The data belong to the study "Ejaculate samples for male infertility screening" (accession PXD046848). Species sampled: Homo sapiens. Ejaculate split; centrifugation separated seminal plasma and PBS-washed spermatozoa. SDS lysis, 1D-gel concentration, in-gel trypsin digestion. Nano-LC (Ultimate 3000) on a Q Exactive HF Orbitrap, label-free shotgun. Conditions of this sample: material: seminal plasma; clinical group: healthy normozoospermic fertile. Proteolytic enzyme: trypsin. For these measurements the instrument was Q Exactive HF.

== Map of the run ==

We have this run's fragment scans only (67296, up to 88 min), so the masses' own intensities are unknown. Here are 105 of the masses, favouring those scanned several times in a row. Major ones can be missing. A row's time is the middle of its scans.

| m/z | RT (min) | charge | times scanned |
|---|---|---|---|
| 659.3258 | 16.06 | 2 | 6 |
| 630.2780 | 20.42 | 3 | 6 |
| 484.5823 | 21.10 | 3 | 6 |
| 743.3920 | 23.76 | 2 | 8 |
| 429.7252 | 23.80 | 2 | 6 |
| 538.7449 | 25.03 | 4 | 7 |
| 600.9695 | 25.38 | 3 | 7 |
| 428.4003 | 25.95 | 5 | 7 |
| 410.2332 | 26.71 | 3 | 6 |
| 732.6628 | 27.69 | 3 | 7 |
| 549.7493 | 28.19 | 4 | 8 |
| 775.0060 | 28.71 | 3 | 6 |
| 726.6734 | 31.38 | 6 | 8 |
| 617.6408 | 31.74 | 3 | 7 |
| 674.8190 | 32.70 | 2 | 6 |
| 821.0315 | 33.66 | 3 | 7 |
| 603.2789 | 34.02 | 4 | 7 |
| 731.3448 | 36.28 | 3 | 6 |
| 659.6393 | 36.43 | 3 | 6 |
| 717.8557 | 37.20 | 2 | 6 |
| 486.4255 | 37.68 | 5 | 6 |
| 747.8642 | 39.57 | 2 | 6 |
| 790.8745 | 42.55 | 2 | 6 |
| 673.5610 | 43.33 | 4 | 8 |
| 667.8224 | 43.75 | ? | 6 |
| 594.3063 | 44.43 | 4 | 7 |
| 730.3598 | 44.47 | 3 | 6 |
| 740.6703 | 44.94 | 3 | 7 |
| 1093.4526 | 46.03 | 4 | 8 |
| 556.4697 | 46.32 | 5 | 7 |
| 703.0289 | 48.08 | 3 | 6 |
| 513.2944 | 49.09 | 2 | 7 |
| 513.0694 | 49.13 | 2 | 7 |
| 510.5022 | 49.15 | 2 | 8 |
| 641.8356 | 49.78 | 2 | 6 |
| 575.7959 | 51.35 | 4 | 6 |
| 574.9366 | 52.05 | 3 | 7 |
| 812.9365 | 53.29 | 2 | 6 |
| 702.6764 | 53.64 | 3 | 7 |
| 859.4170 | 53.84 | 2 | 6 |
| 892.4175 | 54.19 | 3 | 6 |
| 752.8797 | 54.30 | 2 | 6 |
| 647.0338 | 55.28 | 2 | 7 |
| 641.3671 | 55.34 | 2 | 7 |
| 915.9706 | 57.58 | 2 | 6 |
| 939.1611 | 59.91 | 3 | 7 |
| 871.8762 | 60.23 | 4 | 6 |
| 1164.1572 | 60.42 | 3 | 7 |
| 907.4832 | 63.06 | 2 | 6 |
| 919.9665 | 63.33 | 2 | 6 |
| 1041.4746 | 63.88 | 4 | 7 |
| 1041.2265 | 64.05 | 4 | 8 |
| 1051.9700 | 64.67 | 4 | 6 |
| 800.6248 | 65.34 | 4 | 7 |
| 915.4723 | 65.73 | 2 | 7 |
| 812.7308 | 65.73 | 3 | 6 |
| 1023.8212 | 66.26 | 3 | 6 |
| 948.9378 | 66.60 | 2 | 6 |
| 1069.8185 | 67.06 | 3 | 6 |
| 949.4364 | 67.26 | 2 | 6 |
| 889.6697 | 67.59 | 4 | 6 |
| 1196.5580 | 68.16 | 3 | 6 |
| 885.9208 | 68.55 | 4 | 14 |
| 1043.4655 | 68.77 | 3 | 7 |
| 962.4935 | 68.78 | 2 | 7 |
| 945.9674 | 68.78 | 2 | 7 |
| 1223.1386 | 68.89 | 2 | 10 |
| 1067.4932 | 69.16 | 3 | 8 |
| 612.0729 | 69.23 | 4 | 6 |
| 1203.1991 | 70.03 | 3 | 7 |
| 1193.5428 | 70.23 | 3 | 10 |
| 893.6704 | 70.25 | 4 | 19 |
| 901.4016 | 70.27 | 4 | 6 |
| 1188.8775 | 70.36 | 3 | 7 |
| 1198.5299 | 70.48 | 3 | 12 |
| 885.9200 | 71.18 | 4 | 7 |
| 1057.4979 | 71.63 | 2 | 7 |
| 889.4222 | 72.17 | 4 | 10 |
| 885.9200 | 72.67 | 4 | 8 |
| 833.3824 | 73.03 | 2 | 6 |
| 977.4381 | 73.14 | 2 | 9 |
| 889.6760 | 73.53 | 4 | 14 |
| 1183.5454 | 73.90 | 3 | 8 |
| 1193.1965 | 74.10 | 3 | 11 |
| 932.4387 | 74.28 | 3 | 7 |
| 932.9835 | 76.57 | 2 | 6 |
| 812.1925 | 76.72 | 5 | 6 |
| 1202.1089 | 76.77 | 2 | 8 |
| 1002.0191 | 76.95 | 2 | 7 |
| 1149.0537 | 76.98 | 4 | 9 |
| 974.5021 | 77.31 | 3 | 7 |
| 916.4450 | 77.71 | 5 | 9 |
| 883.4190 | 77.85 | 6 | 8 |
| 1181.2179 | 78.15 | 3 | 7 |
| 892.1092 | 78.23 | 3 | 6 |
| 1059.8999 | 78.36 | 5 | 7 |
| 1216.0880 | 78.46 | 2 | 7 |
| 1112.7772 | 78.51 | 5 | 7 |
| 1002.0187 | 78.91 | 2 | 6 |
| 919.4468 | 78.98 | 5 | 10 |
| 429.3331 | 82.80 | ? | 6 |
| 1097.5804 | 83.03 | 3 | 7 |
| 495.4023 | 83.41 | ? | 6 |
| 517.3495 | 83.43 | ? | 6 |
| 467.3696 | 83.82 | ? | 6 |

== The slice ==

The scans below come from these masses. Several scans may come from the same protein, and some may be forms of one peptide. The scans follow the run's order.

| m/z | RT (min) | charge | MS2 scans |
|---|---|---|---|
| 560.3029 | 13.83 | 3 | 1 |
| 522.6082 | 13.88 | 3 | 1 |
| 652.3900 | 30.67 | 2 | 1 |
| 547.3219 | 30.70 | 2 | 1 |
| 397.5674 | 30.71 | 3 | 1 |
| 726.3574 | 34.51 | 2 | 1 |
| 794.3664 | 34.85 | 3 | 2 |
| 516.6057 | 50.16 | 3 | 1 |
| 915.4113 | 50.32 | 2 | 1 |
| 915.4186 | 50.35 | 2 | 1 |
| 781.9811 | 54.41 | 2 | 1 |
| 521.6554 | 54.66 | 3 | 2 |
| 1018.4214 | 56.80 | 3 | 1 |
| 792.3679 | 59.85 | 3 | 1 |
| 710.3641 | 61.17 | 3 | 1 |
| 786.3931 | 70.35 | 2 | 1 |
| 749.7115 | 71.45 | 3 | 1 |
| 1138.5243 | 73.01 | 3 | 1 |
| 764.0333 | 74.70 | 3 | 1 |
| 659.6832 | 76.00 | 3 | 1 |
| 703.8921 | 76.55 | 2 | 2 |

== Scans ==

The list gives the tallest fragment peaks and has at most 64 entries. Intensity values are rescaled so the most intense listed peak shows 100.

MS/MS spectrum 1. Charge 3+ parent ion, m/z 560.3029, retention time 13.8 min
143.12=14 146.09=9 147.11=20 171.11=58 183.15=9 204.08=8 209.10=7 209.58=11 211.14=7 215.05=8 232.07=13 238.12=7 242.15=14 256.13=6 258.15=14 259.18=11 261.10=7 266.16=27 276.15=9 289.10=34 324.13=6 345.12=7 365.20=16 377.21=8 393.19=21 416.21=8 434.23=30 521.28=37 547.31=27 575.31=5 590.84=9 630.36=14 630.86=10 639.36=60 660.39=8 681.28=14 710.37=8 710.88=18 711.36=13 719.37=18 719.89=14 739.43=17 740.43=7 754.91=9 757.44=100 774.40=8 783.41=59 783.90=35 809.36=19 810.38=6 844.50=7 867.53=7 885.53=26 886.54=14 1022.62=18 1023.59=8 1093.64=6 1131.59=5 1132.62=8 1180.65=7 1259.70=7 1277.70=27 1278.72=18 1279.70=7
Match: IGAC(+57.02)PSAHKPLLGTEK
Probability correct: 0.99
Also possible: n/a
Peak labels: 757.44 = y7 | 639.36 = y12 2+ | 783.41 = y15 2+ | 171.11 = b2 | 289.10 = GAC(+57.02) internal | 434.23 = y4 | 266.16 = HK internal | 547.31 = y5 | 1277.70 = y12 | 885.53 = y8 | 147.11 = y1 | 1022.62 = y9 | 710.88 = y13-NH3 2+ | 719.37 = y13 2+ | 739.43 = y7-H2O | 143.12 = a2 | 630.36 = y12-H2O 2+ | 242.15 = b3 | 258.15 = y2-H2O | 232.07 = AC(+57.02) internal | 630.86 = y12-NH3 2+ | 276.15 = y2 | 183.15 = PL-CO internal | 590.84 = y11 2+ | 754.91 = y14 2+ | 774.40 = y15-H2O 2+ | 416.21 = y4-H2O | 660.39 = y6 | 377.21 = y3 | 710.37 = y13-H2O 2+ | 204.08 = AC(+57.02)-CO internal | 1259.70 = y12-H2O | 1180.65 = y11 | 211.14 = PL internal | 209.10 = y4-NH3 2+ | 740.43 = y7-NH3 | 867.53 = y8-H2O | 238.12 = PSA-H2O internal | 345.12 = C(+57.02)PS internal | 256.13 = PSA internal | 1093.64 = y10

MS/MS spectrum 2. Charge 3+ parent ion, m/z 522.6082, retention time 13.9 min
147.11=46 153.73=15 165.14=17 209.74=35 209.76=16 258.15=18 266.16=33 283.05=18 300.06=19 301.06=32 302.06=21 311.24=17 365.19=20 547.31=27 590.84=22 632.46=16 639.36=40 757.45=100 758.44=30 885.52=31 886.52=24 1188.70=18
Against scan 1, this peptide measures about 113.08 Da lighter. Recurring here: scan 1's y1, y5, y8, y11 2+ and y12 2+.
Match: GAC(+57.02)PSAHKPLLGTEK
Probability correct: 0.90
Also possible: n/a
Peak labels: 757.45 = y7 | 147.11 = y1 | 639.36 = y12 2+ | 266.16 = HK internal | 885.52 = y8 | 547.31 = y5 | 590.84 = y11 2+ | 258.15 = y2-H2O

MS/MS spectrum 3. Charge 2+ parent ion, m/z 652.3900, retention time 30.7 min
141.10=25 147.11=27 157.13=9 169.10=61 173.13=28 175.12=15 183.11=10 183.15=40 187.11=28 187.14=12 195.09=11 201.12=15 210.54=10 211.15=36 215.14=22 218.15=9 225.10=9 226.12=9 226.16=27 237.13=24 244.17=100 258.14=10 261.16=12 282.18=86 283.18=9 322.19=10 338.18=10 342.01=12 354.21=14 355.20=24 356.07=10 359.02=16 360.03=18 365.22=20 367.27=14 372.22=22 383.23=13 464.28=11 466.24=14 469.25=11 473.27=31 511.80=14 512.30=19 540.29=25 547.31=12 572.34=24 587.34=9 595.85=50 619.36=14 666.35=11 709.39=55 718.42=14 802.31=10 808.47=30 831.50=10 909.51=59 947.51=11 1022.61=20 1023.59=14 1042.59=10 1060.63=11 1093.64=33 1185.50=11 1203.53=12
Match: LPALTVHVTQPK
Probability correct: 0.99
Also possible: n/a
Peak labels: 244.17 = y2 | 282.18 = b3 | 169.10 = PA internal | 909.51 = y8 | 709.39 = y6 | 595.85 = y11 2+ | 183.15 = a2 | 211.15 = b2 | 1093.64 = y10 | 473.27 = y4 | 808.47 = y7 | 173.13 = TV-CO internal | 147.11 = y1 | 226.16 = y2-H2O | 141.10 = PA-CO internal | 237.13 = VH internal | 572.34 = y5 | 355.20 = y6 2+ | 215.14 = LT internal | 372.22 = y3 | 1022.61 = y9 | 201.12 = TV internal | 511.80 = y9 2+ | 354.21 = y3-H2O | 383.23 = PALT internal | 547.31 = y10 2+ | 187.14 = LT-CO internal | 1060.63 = b10 | 1042.59 = b10-H2O | 831.50 = b8 | 338.18 = TVH internal | 183.11 = TV-H2O internal | 587.34 = y11-NH3 2+ | 226.12 = QP internal

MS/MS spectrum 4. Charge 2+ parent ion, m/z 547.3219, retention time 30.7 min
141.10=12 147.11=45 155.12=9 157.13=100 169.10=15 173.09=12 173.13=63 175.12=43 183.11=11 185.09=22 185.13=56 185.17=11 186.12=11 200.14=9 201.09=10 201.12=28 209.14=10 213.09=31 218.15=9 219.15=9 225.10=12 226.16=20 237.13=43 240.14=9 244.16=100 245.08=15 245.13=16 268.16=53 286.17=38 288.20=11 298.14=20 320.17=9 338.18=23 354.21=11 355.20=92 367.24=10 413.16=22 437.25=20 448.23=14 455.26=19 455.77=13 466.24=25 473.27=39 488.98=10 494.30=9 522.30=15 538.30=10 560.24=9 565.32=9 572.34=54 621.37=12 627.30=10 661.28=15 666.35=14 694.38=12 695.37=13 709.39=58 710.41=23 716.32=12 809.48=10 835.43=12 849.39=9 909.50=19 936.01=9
Relative to scan 3, this peptide measures about 210.14 Da lighter. Recurring here: that scan's y1, y2, y4, y5, y6, y6 2+ and y8. Moved by the same mass: scan 3's b8 to 621.37 (b6 here).
Match: ALTVHVTQPK
Probability correct: 0.99
Also possible: n/a
Peak labels: 157.13 = a2 | 244.16 = y2 | 355.20 = y6 2+ | 173.13 = TV-CO internal | 709.39 = y6 | 185.13 = b2 | 572.34 = y5 | 268.16 = b3-H2O | 147.11 = y1 | 237.13 = VH internal | 473.27 = y4 | 286.17 = b3 | 201.12 = TV internal | 338.18 = TVH internal | 226.16 = y2-H2O | 455.26 = y8 2+ | 909.50 = y8 | 522.30 = b5 | 621.37 = b6 | 183.11 = TV-H2O internal | 354.21 = y3-H2O | 209.14 = VH-CO internal | 367.24 = b4-H2O | 494.30 = a5 | 320.17 = TVH-H2O internal

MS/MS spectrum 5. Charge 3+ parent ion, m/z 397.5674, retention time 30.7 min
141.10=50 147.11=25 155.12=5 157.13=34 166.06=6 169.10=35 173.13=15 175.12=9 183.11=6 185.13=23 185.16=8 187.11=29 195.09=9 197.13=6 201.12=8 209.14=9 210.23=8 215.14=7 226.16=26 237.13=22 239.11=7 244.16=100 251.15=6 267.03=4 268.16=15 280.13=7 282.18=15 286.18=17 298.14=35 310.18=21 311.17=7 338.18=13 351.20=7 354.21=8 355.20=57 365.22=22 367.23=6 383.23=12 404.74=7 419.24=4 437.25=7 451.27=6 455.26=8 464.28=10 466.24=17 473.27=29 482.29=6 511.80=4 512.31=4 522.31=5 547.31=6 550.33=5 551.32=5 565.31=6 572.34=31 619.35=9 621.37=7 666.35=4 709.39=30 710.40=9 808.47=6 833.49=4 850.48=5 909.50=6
Against scan 4, this peptide measures about 97.05 Da heavier. The peaks in common include scan 4's y1, y2, y4, y5, y6, y6 2+, y8 and y8 2+. Moved by the same mass: that scan's b2 to 282.18 (b3 here), b3 to 383.23 (b4 here), b5 to 619.35 (b6 here).
Match: PALTVHVTQPK
Probability correct: 0.99
Also possible: n/a
Peak labels: 244.16 = y2 | 355.20 = y6 2+ | 141.10 = a2 | 169.10 = b2 | 157.13 = AL-CO internal | 572.34 = y5 | 709.39 = y6 | 473.27 = y4 | 147.11 = y1 | 185.13 = AL internal | 237.13 = VH internal | 365.22 = b4-H2O | 310.18 = b6 2+ | 286.18 = ALT internal | 466.24 = HVTQ internal | 268.16 = ALT-H2O internal | 282.18 = b3 | 173.13 = TV-CO internal | 338.18 = TVH internal | 383.23 = b4 | 464.28 = b5-H2O | 619.35 = b6 | 209.14 = VH-CO internal | 201.12 = TV internal | 354.21 = y3-H2O | 455.26 = y8 2+ | 215.14 = LT internal | 404.74 = y7 2+ | 197.13 = LT-H2O internal | 808.47 = y7 | 547.31 = y10 2+ | 909.50 = y8 | 183.11 = TV-H2O internal | 482.29 = b5 | 511.80 = y9 2+

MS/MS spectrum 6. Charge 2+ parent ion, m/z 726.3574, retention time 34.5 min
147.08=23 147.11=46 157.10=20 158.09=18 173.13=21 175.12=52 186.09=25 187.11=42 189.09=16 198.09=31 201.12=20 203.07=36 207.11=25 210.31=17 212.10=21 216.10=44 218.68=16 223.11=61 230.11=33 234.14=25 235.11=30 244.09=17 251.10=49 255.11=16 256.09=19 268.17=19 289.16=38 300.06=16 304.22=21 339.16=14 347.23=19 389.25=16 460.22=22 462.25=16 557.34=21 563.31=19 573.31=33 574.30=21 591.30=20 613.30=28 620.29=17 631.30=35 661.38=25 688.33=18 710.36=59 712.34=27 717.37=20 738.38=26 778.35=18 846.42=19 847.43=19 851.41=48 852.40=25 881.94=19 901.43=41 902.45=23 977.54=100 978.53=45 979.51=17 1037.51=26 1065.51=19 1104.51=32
Match: SDQGSPGIFTDISK
Probability correct: 0.99
Also possible: n/a
Peak labels: 977.54 = y9 | 710.36 = y6 | 147.11 = y1 | 203.07 = b2 | 234.14 = y2 | 563.31 = y5 | 347.23 = y3 | 462.25 = y4

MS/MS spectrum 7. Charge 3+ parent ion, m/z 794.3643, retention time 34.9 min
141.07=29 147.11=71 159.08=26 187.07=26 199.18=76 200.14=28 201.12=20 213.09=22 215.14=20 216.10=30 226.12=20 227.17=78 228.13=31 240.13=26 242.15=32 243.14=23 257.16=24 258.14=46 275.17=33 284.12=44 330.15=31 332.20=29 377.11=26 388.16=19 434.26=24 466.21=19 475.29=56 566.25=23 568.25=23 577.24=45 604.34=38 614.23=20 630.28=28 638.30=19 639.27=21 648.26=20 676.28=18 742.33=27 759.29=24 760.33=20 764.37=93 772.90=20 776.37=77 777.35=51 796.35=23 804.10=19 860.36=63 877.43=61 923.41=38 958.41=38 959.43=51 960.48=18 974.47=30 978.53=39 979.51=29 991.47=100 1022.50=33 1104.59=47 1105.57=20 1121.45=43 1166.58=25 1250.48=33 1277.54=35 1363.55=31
Match: GEM(+15.99)SRPGEVC(+57.02)SALNLC(+57.02)ESLQK
Probability correct: 0.99
Also possible: n/a
Peak labels: 991.47 = y8 | 764.37 = y6 | 147.11 = y1 | 860.36 = b8 | 877.43 = y7 | 475.29 = y4 | 959.43 = b9 | 1104.59 = y9 | 258.14 = y2-NH3 | 577.24 = b5 | 284.12 = PGE internal | 604.34 = y5 | 1277.54 = b12 | 275.17 = y2 | 974.47 = y8-NH3 | 187.07 = b2 | 159.08 = a2 | 257.16 = y2-H2O | 639.27 = b12 2+ | 388.16 = NLC(+57.02) internal

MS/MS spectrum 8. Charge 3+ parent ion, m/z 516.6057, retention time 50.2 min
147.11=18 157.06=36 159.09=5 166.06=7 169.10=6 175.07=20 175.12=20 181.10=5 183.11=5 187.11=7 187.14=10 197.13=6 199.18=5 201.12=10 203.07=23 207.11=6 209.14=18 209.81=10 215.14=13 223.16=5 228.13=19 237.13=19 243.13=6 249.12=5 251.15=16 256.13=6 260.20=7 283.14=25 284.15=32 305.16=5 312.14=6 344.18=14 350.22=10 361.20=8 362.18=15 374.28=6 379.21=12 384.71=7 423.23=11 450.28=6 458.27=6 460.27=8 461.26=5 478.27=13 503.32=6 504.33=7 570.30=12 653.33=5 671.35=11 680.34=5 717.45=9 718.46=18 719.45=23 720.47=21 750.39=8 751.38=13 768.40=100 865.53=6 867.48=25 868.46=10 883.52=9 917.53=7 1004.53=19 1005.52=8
Match: SDVQIHVPTFTFR via the M+1 peak
Probability correct: 0.90
Also possible: n/a
Peak labels: 768.40 = y6 | 867.48 = y7 | 203.07 = b2 | 175.12 = y1 | 175.07 = a2 | 1004.53 = y8 | 751.38 = y6-NH3 | 570.30 = y4 | 379.21 = QIH internal | 671.35 = y5 | 423.23 = y3 | 350.22 = IHV internal | 750.39 = y6-H2O | 384.71 = y6 2+ | 305.16 = y2-NH3 | 680.34 = b6

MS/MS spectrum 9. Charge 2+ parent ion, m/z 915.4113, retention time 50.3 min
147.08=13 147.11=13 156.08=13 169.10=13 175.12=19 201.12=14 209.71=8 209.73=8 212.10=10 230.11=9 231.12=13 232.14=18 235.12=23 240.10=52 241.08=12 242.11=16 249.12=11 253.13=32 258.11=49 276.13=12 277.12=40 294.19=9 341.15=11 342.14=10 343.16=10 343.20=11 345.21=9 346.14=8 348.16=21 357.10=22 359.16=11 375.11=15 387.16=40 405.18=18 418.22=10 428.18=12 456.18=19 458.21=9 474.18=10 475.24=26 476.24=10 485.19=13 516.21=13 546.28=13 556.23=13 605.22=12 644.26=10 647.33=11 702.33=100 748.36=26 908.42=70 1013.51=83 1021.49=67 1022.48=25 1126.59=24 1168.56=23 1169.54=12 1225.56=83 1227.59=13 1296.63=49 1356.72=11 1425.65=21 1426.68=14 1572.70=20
Match: EQFEAGFIC(+57.02)TTAGWGR
Probability correct: 0.90
Also possible: n/a
Peak labels: 1225.56 = y11 | 908.42 = y8 | 1021.49 = y9 | 240.10 = b2-H2O | 258.11 = b2 | 1296.63 = y12 | 387.16 = b3-H2O | 277.12 = FE internal | 748.36 = y7 | 475.24 = y4 | 1168.56 = y10 | 1425.65 = y13 | 348.16 = FEA internal | 1572.70 = y14 | 175.12 = y1 | 232.14 = y2 | 405.18 = b3 | 516.21 = b4-H2O | 546.28 = y5 | 241.08 = b2-NH3 | 276.13 = QF internal | 249.12 = FE-CO internal | 647.33 = y6 | 418.22 = y3 | 644.26 = b6-H2O | 230.11 = a2 | 458.21 = y4-NH3
Likely also present: DGDSVMVLPTIPEEEAK (2+), giving 147.11 = y1 | 375.11 = b4 | 476.24 = y4 | 1013.51 = y9 | 1356.72 = y12

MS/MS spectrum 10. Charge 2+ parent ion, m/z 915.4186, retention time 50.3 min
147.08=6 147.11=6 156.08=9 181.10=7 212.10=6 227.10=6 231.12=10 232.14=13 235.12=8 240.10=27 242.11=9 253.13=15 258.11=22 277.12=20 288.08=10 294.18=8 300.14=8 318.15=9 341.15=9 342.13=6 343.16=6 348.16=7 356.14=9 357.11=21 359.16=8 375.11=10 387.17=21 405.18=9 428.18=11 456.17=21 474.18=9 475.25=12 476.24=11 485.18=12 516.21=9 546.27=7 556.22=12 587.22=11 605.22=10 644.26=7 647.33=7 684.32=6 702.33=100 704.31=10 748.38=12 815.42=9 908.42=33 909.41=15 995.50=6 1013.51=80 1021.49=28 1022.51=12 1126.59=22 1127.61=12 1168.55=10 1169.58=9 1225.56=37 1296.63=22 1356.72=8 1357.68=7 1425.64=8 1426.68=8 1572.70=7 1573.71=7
Same precursor as scan 9 and at about the same time. The peaks in common include scan 9's y6, y8, y9, y10, y11, y12, y13 and y14.
Match: EQFEAGFIC(+57.02)TTAGWGR
Probability correct: 0.99
Also possible: n/a
Peak labels: 1225.56 = y11 | 908.42 = y8 | 1021.49 = y9 | 240.10 = b2-H2O | 1296.63 = y12 | 258.11 = b2 | 387.17 = b3-H2O | 232.14 = y2 | 748.38 = y7 | 475.25 = y4 | 1168.55 = y10 | 405.18 = b3 | 516.21 = b4-H2O | 1425.64 = y13 | 1573.71 = y14 isotope | 644.26 = b6-H2O | 348.16 = FEA internal | 546.27 = y5 | 1572.70 = y14 | 647.33 = y6
Likely also present: DGDSVMVLPTIPEEEAK (2+), giving 147.11 = y1 | 288.08 = b3 | 375.11 = b4 | 476.24 = y4 | 702.33 = y6 | 1013.51 = y9 | 1356.72 = y12

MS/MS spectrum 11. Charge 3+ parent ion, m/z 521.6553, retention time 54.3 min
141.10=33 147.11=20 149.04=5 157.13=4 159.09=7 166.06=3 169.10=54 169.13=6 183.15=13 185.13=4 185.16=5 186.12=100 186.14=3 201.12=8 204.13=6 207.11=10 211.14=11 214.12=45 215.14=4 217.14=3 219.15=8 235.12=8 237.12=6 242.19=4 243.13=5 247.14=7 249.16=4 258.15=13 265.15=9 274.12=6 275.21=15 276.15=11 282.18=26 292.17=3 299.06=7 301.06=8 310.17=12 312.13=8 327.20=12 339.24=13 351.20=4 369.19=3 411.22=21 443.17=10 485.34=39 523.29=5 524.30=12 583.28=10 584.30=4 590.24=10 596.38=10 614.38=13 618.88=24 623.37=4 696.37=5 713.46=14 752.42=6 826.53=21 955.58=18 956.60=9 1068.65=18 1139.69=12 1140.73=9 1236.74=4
Match: NVIPALELVEPIKK
Probability correct: 0.99
Also possible: n/a
Peak labels: 186.12 = a2 | 169.10 = PA internal | 214.12 = b2 | 485.34 = y4 | 141.10 = PA-CO internal | 282.18 = IPA internal | 618.88 = y11 2+ | 411.22 = PALE internal | 826.53 = y7 | 147.11 = y1 | 1068.65 = y9 | 955.58 = y8 | 275.21 = y2 | 713.46 = y6 | 183.15 = IP-CO internal | 339.24 = PIK internal | 614.38 = y5 | 1139.69 = y10 | 524.30 = PALEL internal | 327.20 = b3 | 310.17 = b3-NH3 | 211.14 = IP internal | 596.38 = y5-H2O | 243.13 = LE internal | 157.13 = AL-CO internal | 242.19 = IK internal | 185.13 = AL internal | 1236.74 = y11
Likely also present: SSHMFIYISWYK (3+), giving 312.13 = b3 | 443.17 = b4 | 583.28 = y4 | 590.24 = b5 | 696.37 = y5

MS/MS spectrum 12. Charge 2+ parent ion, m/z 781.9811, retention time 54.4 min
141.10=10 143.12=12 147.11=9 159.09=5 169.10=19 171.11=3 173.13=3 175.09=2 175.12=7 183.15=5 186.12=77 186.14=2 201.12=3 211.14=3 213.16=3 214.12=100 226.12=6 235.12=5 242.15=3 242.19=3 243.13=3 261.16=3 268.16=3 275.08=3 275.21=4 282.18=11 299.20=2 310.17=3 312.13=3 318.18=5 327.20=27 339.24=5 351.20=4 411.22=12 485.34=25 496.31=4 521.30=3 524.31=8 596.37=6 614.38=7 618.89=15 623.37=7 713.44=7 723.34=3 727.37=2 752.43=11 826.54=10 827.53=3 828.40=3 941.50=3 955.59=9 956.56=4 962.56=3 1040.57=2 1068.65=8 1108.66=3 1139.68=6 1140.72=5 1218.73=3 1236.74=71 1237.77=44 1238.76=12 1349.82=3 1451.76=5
Same neutral mass as scan 11, at another charge and at about the same time. The peaks in common include scan 11's y5, y6, y7, y8, y9, y10, y11 and y11 2+.
Match: NVIPALELVEPIKK
Probability correct: 0.99
Also possible: n/a
Peak labels: 214.12 = b2 | 186.12 = a2 | 1236.74 = y11 | 327.20 = b3 | 485.34 = y4 | 169.10 = PA internal | 618.89 = y11 2+ | 411.22 = PALE internal | 282.18 = IPA internal | 141.10 = PA-CO internal | 826.54 = y7 | 955.59 = y8 | 147.11 = y1 | 524.31 = PALEL internal | 1068.65 = y9 | 623.37 = PALELV internal | 614.38 = y5 | 713.44 = y6 | 596.37 = y5-H2O | 1139.68 = y10 | 339.24 = PIK internal | 183.15 = IP-CO internal | 275.21 = y2 | 310.17 = b3-NH3 | 211.14 = IP internal | 213.16 = VI internal | 1349.82 = y12 | 1218.73 = y11-H2O | 243.13 = LE internal | 242.19 = IK internal | 299.20 = a3

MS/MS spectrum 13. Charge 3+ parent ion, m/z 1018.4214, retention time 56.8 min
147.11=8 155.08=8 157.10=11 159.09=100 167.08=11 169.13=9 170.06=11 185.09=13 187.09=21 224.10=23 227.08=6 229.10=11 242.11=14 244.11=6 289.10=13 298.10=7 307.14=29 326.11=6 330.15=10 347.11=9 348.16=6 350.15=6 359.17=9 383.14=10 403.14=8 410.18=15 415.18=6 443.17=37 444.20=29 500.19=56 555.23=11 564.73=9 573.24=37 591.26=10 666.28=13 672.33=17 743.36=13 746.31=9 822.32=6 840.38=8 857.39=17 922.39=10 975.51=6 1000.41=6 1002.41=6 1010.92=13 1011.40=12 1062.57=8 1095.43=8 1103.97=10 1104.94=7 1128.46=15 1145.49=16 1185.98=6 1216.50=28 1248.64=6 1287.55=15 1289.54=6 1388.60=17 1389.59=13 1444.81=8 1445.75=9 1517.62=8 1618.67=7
Match: C(+39.99)IWGPSYWC(+57.02)QNTETAAQC(+57.02)NAVEHC(+57.02)K
Probability correct: 0.70
Also possible: something else 0.30
Peak labels: 159.09 = W immonium | 500.19 = b4 | 443.17 = b3 | 573.24 = y4 | 444.20 = y3 | 307.14 = y2 | 1216.50 = y10 | 224.10 = GPS-H2O internal | 672.33 = y5 | 857.39 = y7 | 1388.60 = y12 | 1145.49 = y9 | 1128.46 = y9-NH3 | 1287.55 = y11 | 242.11 = GPS internal | 289.10 = C(+57.02)Q internal | 1010.92 = y17 2+ | 185.09 = PS internal | 666.28 = b6-H2O | 743.36 = y6 | 229.10 = a2 | 157.10 = PS-CO internal | 555.23 = y4-H2O | 167.08 = PS-H2O internal | 922.39 = y16-NH3 2+ | 1103.97 = y18 2+ | 347.11 = WC(+57.02) internal | 564.73 = y9-NH3 2+ | 1517.62 = y13 | 155.08 = GP internal | 403.14 = C(+57.02)QN internal | 840.38 = y7-NH3 | 1095.43 = y18-NH3 2+ | 147.11 = y1 | 298.10 = HC(+57.02) internal | 1618.67 = y14 | 415.18 = a3 | 1000.41 = y8-NH3 | 822.32 = PSYWC(+57.02)Q internal | 1002.41 = y17-NH3 2+ | 244.11 = WG internal | 350.15 = YW internal

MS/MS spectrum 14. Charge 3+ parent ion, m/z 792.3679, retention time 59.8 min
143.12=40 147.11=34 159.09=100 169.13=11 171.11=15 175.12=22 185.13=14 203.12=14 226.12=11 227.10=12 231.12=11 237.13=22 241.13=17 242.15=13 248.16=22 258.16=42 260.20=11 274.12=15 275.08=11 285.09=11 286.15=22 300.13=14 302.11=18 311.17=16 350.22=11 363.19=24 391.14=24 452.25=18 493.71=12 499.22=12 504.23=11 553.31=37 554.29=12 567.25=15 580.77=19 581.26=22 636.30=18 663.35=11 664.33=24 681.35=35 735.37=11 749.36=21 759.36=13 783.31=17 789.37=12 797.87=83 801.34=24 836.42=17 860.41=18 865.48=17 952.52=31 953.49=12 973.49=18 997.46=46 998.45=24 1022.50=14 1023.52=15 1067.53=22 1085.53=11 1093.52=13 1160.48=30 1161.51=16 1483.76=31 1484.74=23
Match: WVSTSVESMDWDSAIQTGFTK
Probability correct: 0.99
Also possible: n/a
Peak labels: 159.09 = W immonium | 258.16 = a2 | 553.31 = y5 | 681.35 = y6 | 147.11 = y1 | 952.52 = y9 | 664.33 = y6-NH3 | 1067.53 = y10 | 286.15 = b2 | 248.16 = y2 | 452.25 = y4 | 865.48 = y8 | 789.37 = b7 | 663.35 = y6-H2O

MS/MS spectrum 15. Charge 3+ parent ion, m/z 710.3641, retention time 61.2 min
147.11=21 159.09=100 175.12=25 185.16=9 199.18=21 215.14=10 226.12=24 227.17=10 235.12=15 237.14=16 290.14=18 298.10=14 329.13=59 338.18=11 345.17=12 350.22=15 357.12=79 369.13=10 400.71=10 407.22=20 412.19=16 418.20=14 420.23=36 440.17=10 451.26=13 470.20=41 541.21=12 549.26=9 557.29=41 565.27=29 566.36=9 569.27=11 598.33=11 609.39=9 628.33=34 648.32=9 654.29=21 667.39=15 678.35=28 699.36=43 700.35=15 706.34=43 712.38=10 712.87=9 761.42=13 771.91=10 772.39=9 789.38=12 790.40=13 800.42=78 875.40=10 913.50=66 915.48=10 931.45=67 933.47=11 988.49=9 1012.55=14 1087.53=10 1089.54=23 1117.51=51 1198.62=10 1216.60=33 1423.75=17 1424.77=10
Match: no confident match

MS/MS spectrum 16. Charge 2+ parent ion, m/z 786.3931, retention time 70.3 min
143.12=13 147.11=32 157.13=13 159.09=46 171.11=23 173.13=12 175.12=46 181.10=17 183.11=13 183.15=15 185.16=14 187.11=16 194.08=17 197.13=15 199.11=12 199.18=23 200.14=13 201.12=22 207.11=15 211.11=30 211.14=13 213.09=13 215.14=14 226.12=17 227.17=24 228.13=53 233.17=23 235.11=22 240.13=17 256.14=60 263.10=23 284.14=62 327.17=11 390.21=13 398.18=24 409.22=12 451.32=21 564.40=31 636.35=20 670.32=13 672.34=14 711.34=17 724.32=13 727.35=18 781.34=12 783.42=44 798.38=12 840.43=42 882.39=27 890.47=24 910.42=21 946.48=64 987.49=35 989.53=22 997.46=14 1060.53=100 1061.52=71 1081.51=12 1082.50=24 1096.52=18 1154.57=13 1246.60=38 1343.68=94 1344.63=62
Match: VQPWNYFNIFSR via the M+1 peak
Probability correct: 0.99
Also possible: n/a
Peak labels: 1060.53 = y8 | 1343.68 = y10 | 946.48 = y7 | 228.13 = b2 | 159.09 = W immonium | 175.12 = y1 | 783.42 = y6 | 1246.60 = y9 | 211.11 = b2-NH3 | 636.35 = y5 | 727.35 = y11-H2O 2+ | 672.34 = y10 2+ | 200.14 = a2 | 409.22 = y3

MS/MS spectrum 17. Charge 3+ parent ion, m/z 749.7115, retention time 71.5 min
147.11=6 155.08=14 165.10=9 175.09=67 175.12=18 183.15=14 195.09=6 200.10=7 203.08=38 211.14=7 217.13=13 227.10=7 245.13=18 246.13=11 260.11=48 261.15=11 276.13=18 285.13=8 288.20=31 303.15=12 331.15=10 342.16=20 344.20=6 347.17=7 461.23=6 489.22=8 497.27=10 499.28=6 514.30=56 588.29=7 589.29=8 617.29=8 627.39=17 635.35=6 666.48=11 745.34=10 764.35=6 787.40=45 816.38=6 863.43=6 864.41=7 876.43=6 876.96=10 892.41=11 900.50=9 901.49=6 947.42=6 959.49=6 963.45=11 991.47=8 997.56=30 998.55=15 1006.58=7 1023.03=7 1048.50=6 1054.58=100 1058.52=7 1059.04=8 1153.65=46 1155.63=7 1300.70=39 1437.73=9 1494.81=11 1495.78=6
Match: MAGAFQFGHFVGPIC(+57.02)LPELR
Probability correct: 0.99
Also possible: n/a
Peak labels: 1054.58 = y9 | 175.09 = a2 | 514.30 = y4 | 260.11 = b3 | 1153.65 = y10 | 787.40 = y6 | 1300.70 = y11 | 203.08 = b2 | 288.20 = y2 | 997.56 = y8 | 342.16 = FGH internal | 175.12 = y1 | 627.39 = y5 | 155.08 = GP internal | 183.15 = PI-CO internal | 303.15 = a4 | 1494.81 = y13 | 331.15 = b4 | 497.27 = y4-NH3 | 876.96 = y15-NH3 2+ | 900.50 = y7 | 617.29 = b12-NH3 2+ | 489.22 = FGHF internal | 285.13 = HF internal | 1023.03 = y18 2+ | 200.10 = AGA internal | 227.10 = PE internal | 211.14 = PI internal | 499.28 = y8 2+ | 195.09 = GH internal | 947.42 = b9

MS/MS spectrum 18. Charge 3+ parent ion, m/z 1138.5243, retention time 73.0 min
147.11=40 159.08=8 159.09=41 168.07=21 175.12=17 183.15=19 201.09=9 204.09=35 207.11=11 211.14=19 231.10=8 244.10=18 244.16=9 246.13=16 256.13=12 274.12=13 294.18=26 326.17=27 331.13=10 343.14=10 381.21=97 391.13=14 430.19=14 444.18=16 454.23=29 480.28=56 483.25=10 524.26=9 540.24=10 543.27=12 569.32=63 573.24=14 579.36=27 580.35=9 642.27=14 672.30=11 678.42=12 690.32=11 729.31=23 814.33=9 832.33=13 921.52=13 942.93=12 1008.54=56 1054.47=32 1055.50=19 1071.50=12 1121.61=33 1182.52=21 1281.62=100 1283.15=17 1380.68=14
Match: VSSWTEC(+57.02)PPTWC(+57.02)SPLDQVC(+57.02)ISNEVVVSFK via the M+2 peak
Probability correct: 0.85
Also possible: something else 0.15
Peak labels: 1281.62 = y22 2+ | 381.21 = y3 | 480.28 = y4 | 1008.54 = y9 | 159.09 = W immonium | 147.11 = y1 | 1121.61 = y10 | 454.23 = PLDQ internal | 326.17 = PLD internal | 579.36 = y5 | 294.18 = y2 | 729.31 = PPTWC(+57.02)S internal | 211.14 = PL internal | 183.15 = PL-CO internal | 244.10 = DQ internal | 246.13 = C(+57.02)I-CO internal | 391.13 = TEC(+57.02) internal | 430.19 = SNEV internal | 274.12 = C(+57.02)I internal | 921.52 = y8 | 832.33 = b7-H2O | 678.42 = y6 | 256.13 = b3-H2O | 543.27 = b5-H2O | 672.30 = b6-H2O | 690.32 = b6 | 331.13 = SNE internal | 231.10 = TE internal

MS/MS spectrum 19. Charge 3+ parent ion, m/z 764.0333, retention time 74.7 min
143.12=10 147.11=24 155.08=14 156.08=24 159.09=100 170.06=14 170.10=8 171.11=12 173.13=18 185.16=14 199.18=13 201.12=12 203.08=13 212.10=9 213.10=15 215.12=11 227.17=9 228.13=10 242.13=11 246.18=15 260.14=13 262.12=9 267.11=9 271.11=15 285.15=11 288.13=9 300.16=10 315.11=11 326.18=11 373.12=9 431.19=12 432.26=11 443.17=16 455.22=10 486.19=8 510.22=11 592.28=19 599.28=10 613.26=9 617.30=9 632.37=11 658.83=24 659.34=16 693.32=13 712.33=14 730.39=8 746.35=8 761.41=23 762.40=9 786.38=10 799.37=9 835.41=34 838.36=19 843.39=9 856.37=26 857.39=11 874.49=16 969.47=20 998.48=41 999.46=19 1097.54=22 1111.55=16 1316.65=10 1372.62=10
Match: LGEEQQRQQWM(+15.99)ANQSEALK
Probability correct: 0.90
Also possible: n/a
Peak labels: 159.09 = W immonium | 147.11 = y1 | 1097.54 = b9 | 171.11 = b2 | 300.16 = b3 | 143.12 = a2 | 799.37 = b13-H2O 2+

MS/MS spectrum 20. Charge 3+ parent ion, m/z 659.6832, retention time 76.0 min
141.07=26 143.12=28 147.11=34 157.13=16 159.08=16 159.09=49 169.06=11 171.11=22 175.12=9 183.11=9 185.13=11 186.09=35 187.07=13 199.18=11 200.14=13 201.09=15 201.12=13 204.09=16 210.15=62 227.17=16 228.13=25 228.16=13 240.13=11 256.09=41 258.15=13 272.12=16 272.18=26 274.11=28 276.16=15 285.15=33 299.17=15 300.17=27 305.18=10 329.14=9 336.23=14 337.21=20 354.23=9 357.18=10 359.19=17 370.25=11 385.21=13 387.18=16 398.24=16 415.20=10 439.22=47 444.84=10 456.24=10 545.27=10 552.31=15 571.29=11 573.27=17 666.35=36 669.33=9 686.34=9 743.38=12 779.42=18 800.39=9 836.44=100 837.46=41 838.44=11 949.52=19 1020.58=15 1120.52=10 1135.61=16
Match: GTDLWLGVDALGLNIYEK
Probability correct: 0.99
Also possible: n/a
Peak labels: 836.44 = y7 | 159.09 = W immonium | 439.22 = y3 | 256.09 = b3-H2O | 666.35 = y5 | 147.11 = y1 | 143.12 = LG-CO internal | 274.11 = b3 | 300.17 = LW internal | 272.18 = LW-CO internal | 141.07 = b2-H2O | 171.11 = LG internal | 949.52 = y8 | 779.42 = y6 | 573.27 = b5 | 359.19 = a4 | 398.24 = LGLN internal | 1135.61 = y10 | 157.13 = AL-CO internal | 272.12 = GVD internal | 387.18 = b4 | 159.08 = b2 | 552.31 = y4 | 1020.58 = y9 | 276.16 = y2 | 385.21 = LGVD internal | 187.07 = DA internal | 258.15 = y2-H2O | 743.38 = b7 | 185.13 = AL internal | 415.20 = DLW internal | 357.18 = DALG internal | 545.27 = a5 | 686.34 = b6

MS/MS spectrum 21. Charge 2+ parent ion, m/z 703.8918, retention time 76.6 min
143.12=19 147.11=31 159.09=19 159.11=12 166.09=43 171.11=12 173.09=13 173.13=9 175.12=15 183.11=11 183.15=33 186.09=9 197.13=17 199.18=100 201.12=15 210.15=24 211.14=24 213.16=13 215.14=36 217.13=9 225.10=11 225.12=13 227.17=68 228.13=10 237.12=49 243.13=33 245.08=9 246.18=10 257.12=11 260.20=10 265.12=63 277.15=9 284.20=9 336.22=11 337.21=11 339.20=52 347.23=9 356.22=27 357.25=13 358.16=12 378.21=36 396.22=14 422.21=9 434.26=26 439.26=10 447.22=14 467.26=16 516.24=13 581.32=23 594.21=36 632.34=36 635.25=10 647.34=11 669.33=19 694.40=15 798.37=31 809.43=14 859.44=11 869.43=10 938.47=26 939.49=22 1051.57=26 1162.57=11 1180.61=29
Match: ILEIEDLFSSLK
Probability correct: 0.99
Also possible: n/a
Peak labels: 199.18 = a2 | 227.17 = b2 | 339.20 = y6-NH3 2+ | 147.11 = y1 | 1180.61 = y10 | 356.22 = b3 | 1051.57 = y9 | 434.26 = y4 | 938.47 = y8 | 581.32 = y5 | 694.40 = y6 | 809.43 = y7 | 396.22 = y7-H2O 2+ | 358.16 = IED internal | 647.34 = y11 2+ | 1162.57 = y10-H2O | 260.20 = y2 | 347.23 = y3

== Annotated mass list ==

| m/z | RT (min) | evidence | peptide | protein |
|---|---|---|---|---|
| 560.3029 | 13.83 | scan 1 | IGAC(+57.02)PSAHKPLLGTEK | PSAP |
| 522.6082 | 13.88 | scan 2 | GAC(+57.02)PSAHKPLLGTEK | PSAP |
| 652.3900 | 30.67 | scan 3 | LPALTVHVTQPK | PSAP |
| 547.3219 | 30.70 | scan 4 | ALTVHVTQPK | PSAP |
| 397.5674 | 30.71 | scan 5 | PALTVHVTQPK | PSAP |
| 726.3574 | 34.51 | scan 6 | SDQGSPGIFTDISK | OVCH2 |
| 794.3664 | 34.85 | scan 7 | GEM(+15.99)SRPGEVC(+57.02)SALNLC(+57.02)ESLQK | PSAP |
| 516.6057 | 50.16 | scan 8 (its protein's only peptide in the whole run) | SDVQIHVPTFTFR via the M+1 peak | PRKRA (rests on one peptide) |
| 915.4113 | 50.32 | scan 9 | EQFEAGFIC(+57.02)TTAGWGR | OVCH2 |
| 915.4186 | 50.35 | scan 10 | EQFEAGFIC(+57.02)TTAGWGR | OVCH2 |
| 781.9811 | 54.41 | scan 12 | NVIPALELVEPIKK | PSAP |
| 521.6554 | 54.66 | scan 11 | NVIPALELVEPIKK | PSAP |
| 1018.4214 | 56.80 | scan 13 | C(+39.99)IWGPSYWC(+57.02)QNTETAAQC(+57.02)NAVEHC(+57.02)K (uncertain) | PSAP, if the peptide is right |
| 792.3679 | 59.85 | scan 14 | WVSTSVESMDWDSAIQTGFTK | HEBP2 |
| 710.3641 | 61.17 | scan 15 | unassigned | - |
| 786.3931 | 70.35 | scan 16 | VQPWNYFNIFSR via the M+1 peak | OVCH2 |
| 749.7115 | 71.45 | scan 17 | MAGAFQFGHFVGPIC(+57.02)LPELR | OVCH2 |
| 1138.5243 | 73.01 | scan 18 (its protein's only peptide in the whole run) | VSSWTEC(+57.02)PPTWC(+57.02)SPLDQVC(+57.02)ISNEVVVSFK via the M+2 peak | LY6L (rests on one peptide) |
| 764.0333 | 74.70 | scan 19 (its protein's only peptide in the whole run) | LGEEQQRQQWM(+15.99)ANQSEALK | IRF2BPL (rests on one peptide) |
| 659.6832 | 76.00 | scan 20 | GTDLWLGVDALGLNIYEK | EZR |
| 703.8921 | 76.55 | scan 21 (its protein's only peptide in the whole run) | ILEIEDLFSSLK | PALS1 (rests on one peptide) |

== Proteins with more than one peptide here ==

- Scans 1, 2, 3, 4, 5, 7, 11 and 12: 7 peptides of Prosaposin (PSAP, P07602). These scans cover residues 123-143, 291-304, 393-404 and 479-494 of its 524 residues. Scan 13 may belong here too.
- Scans 6, 9, 10, 16 and 17: 4 peptides of Ovochymase-2 (OVCH2, Q7RTZ1). These scans cover residues 40-51, 148-183 and 276-289 of its 564 residues.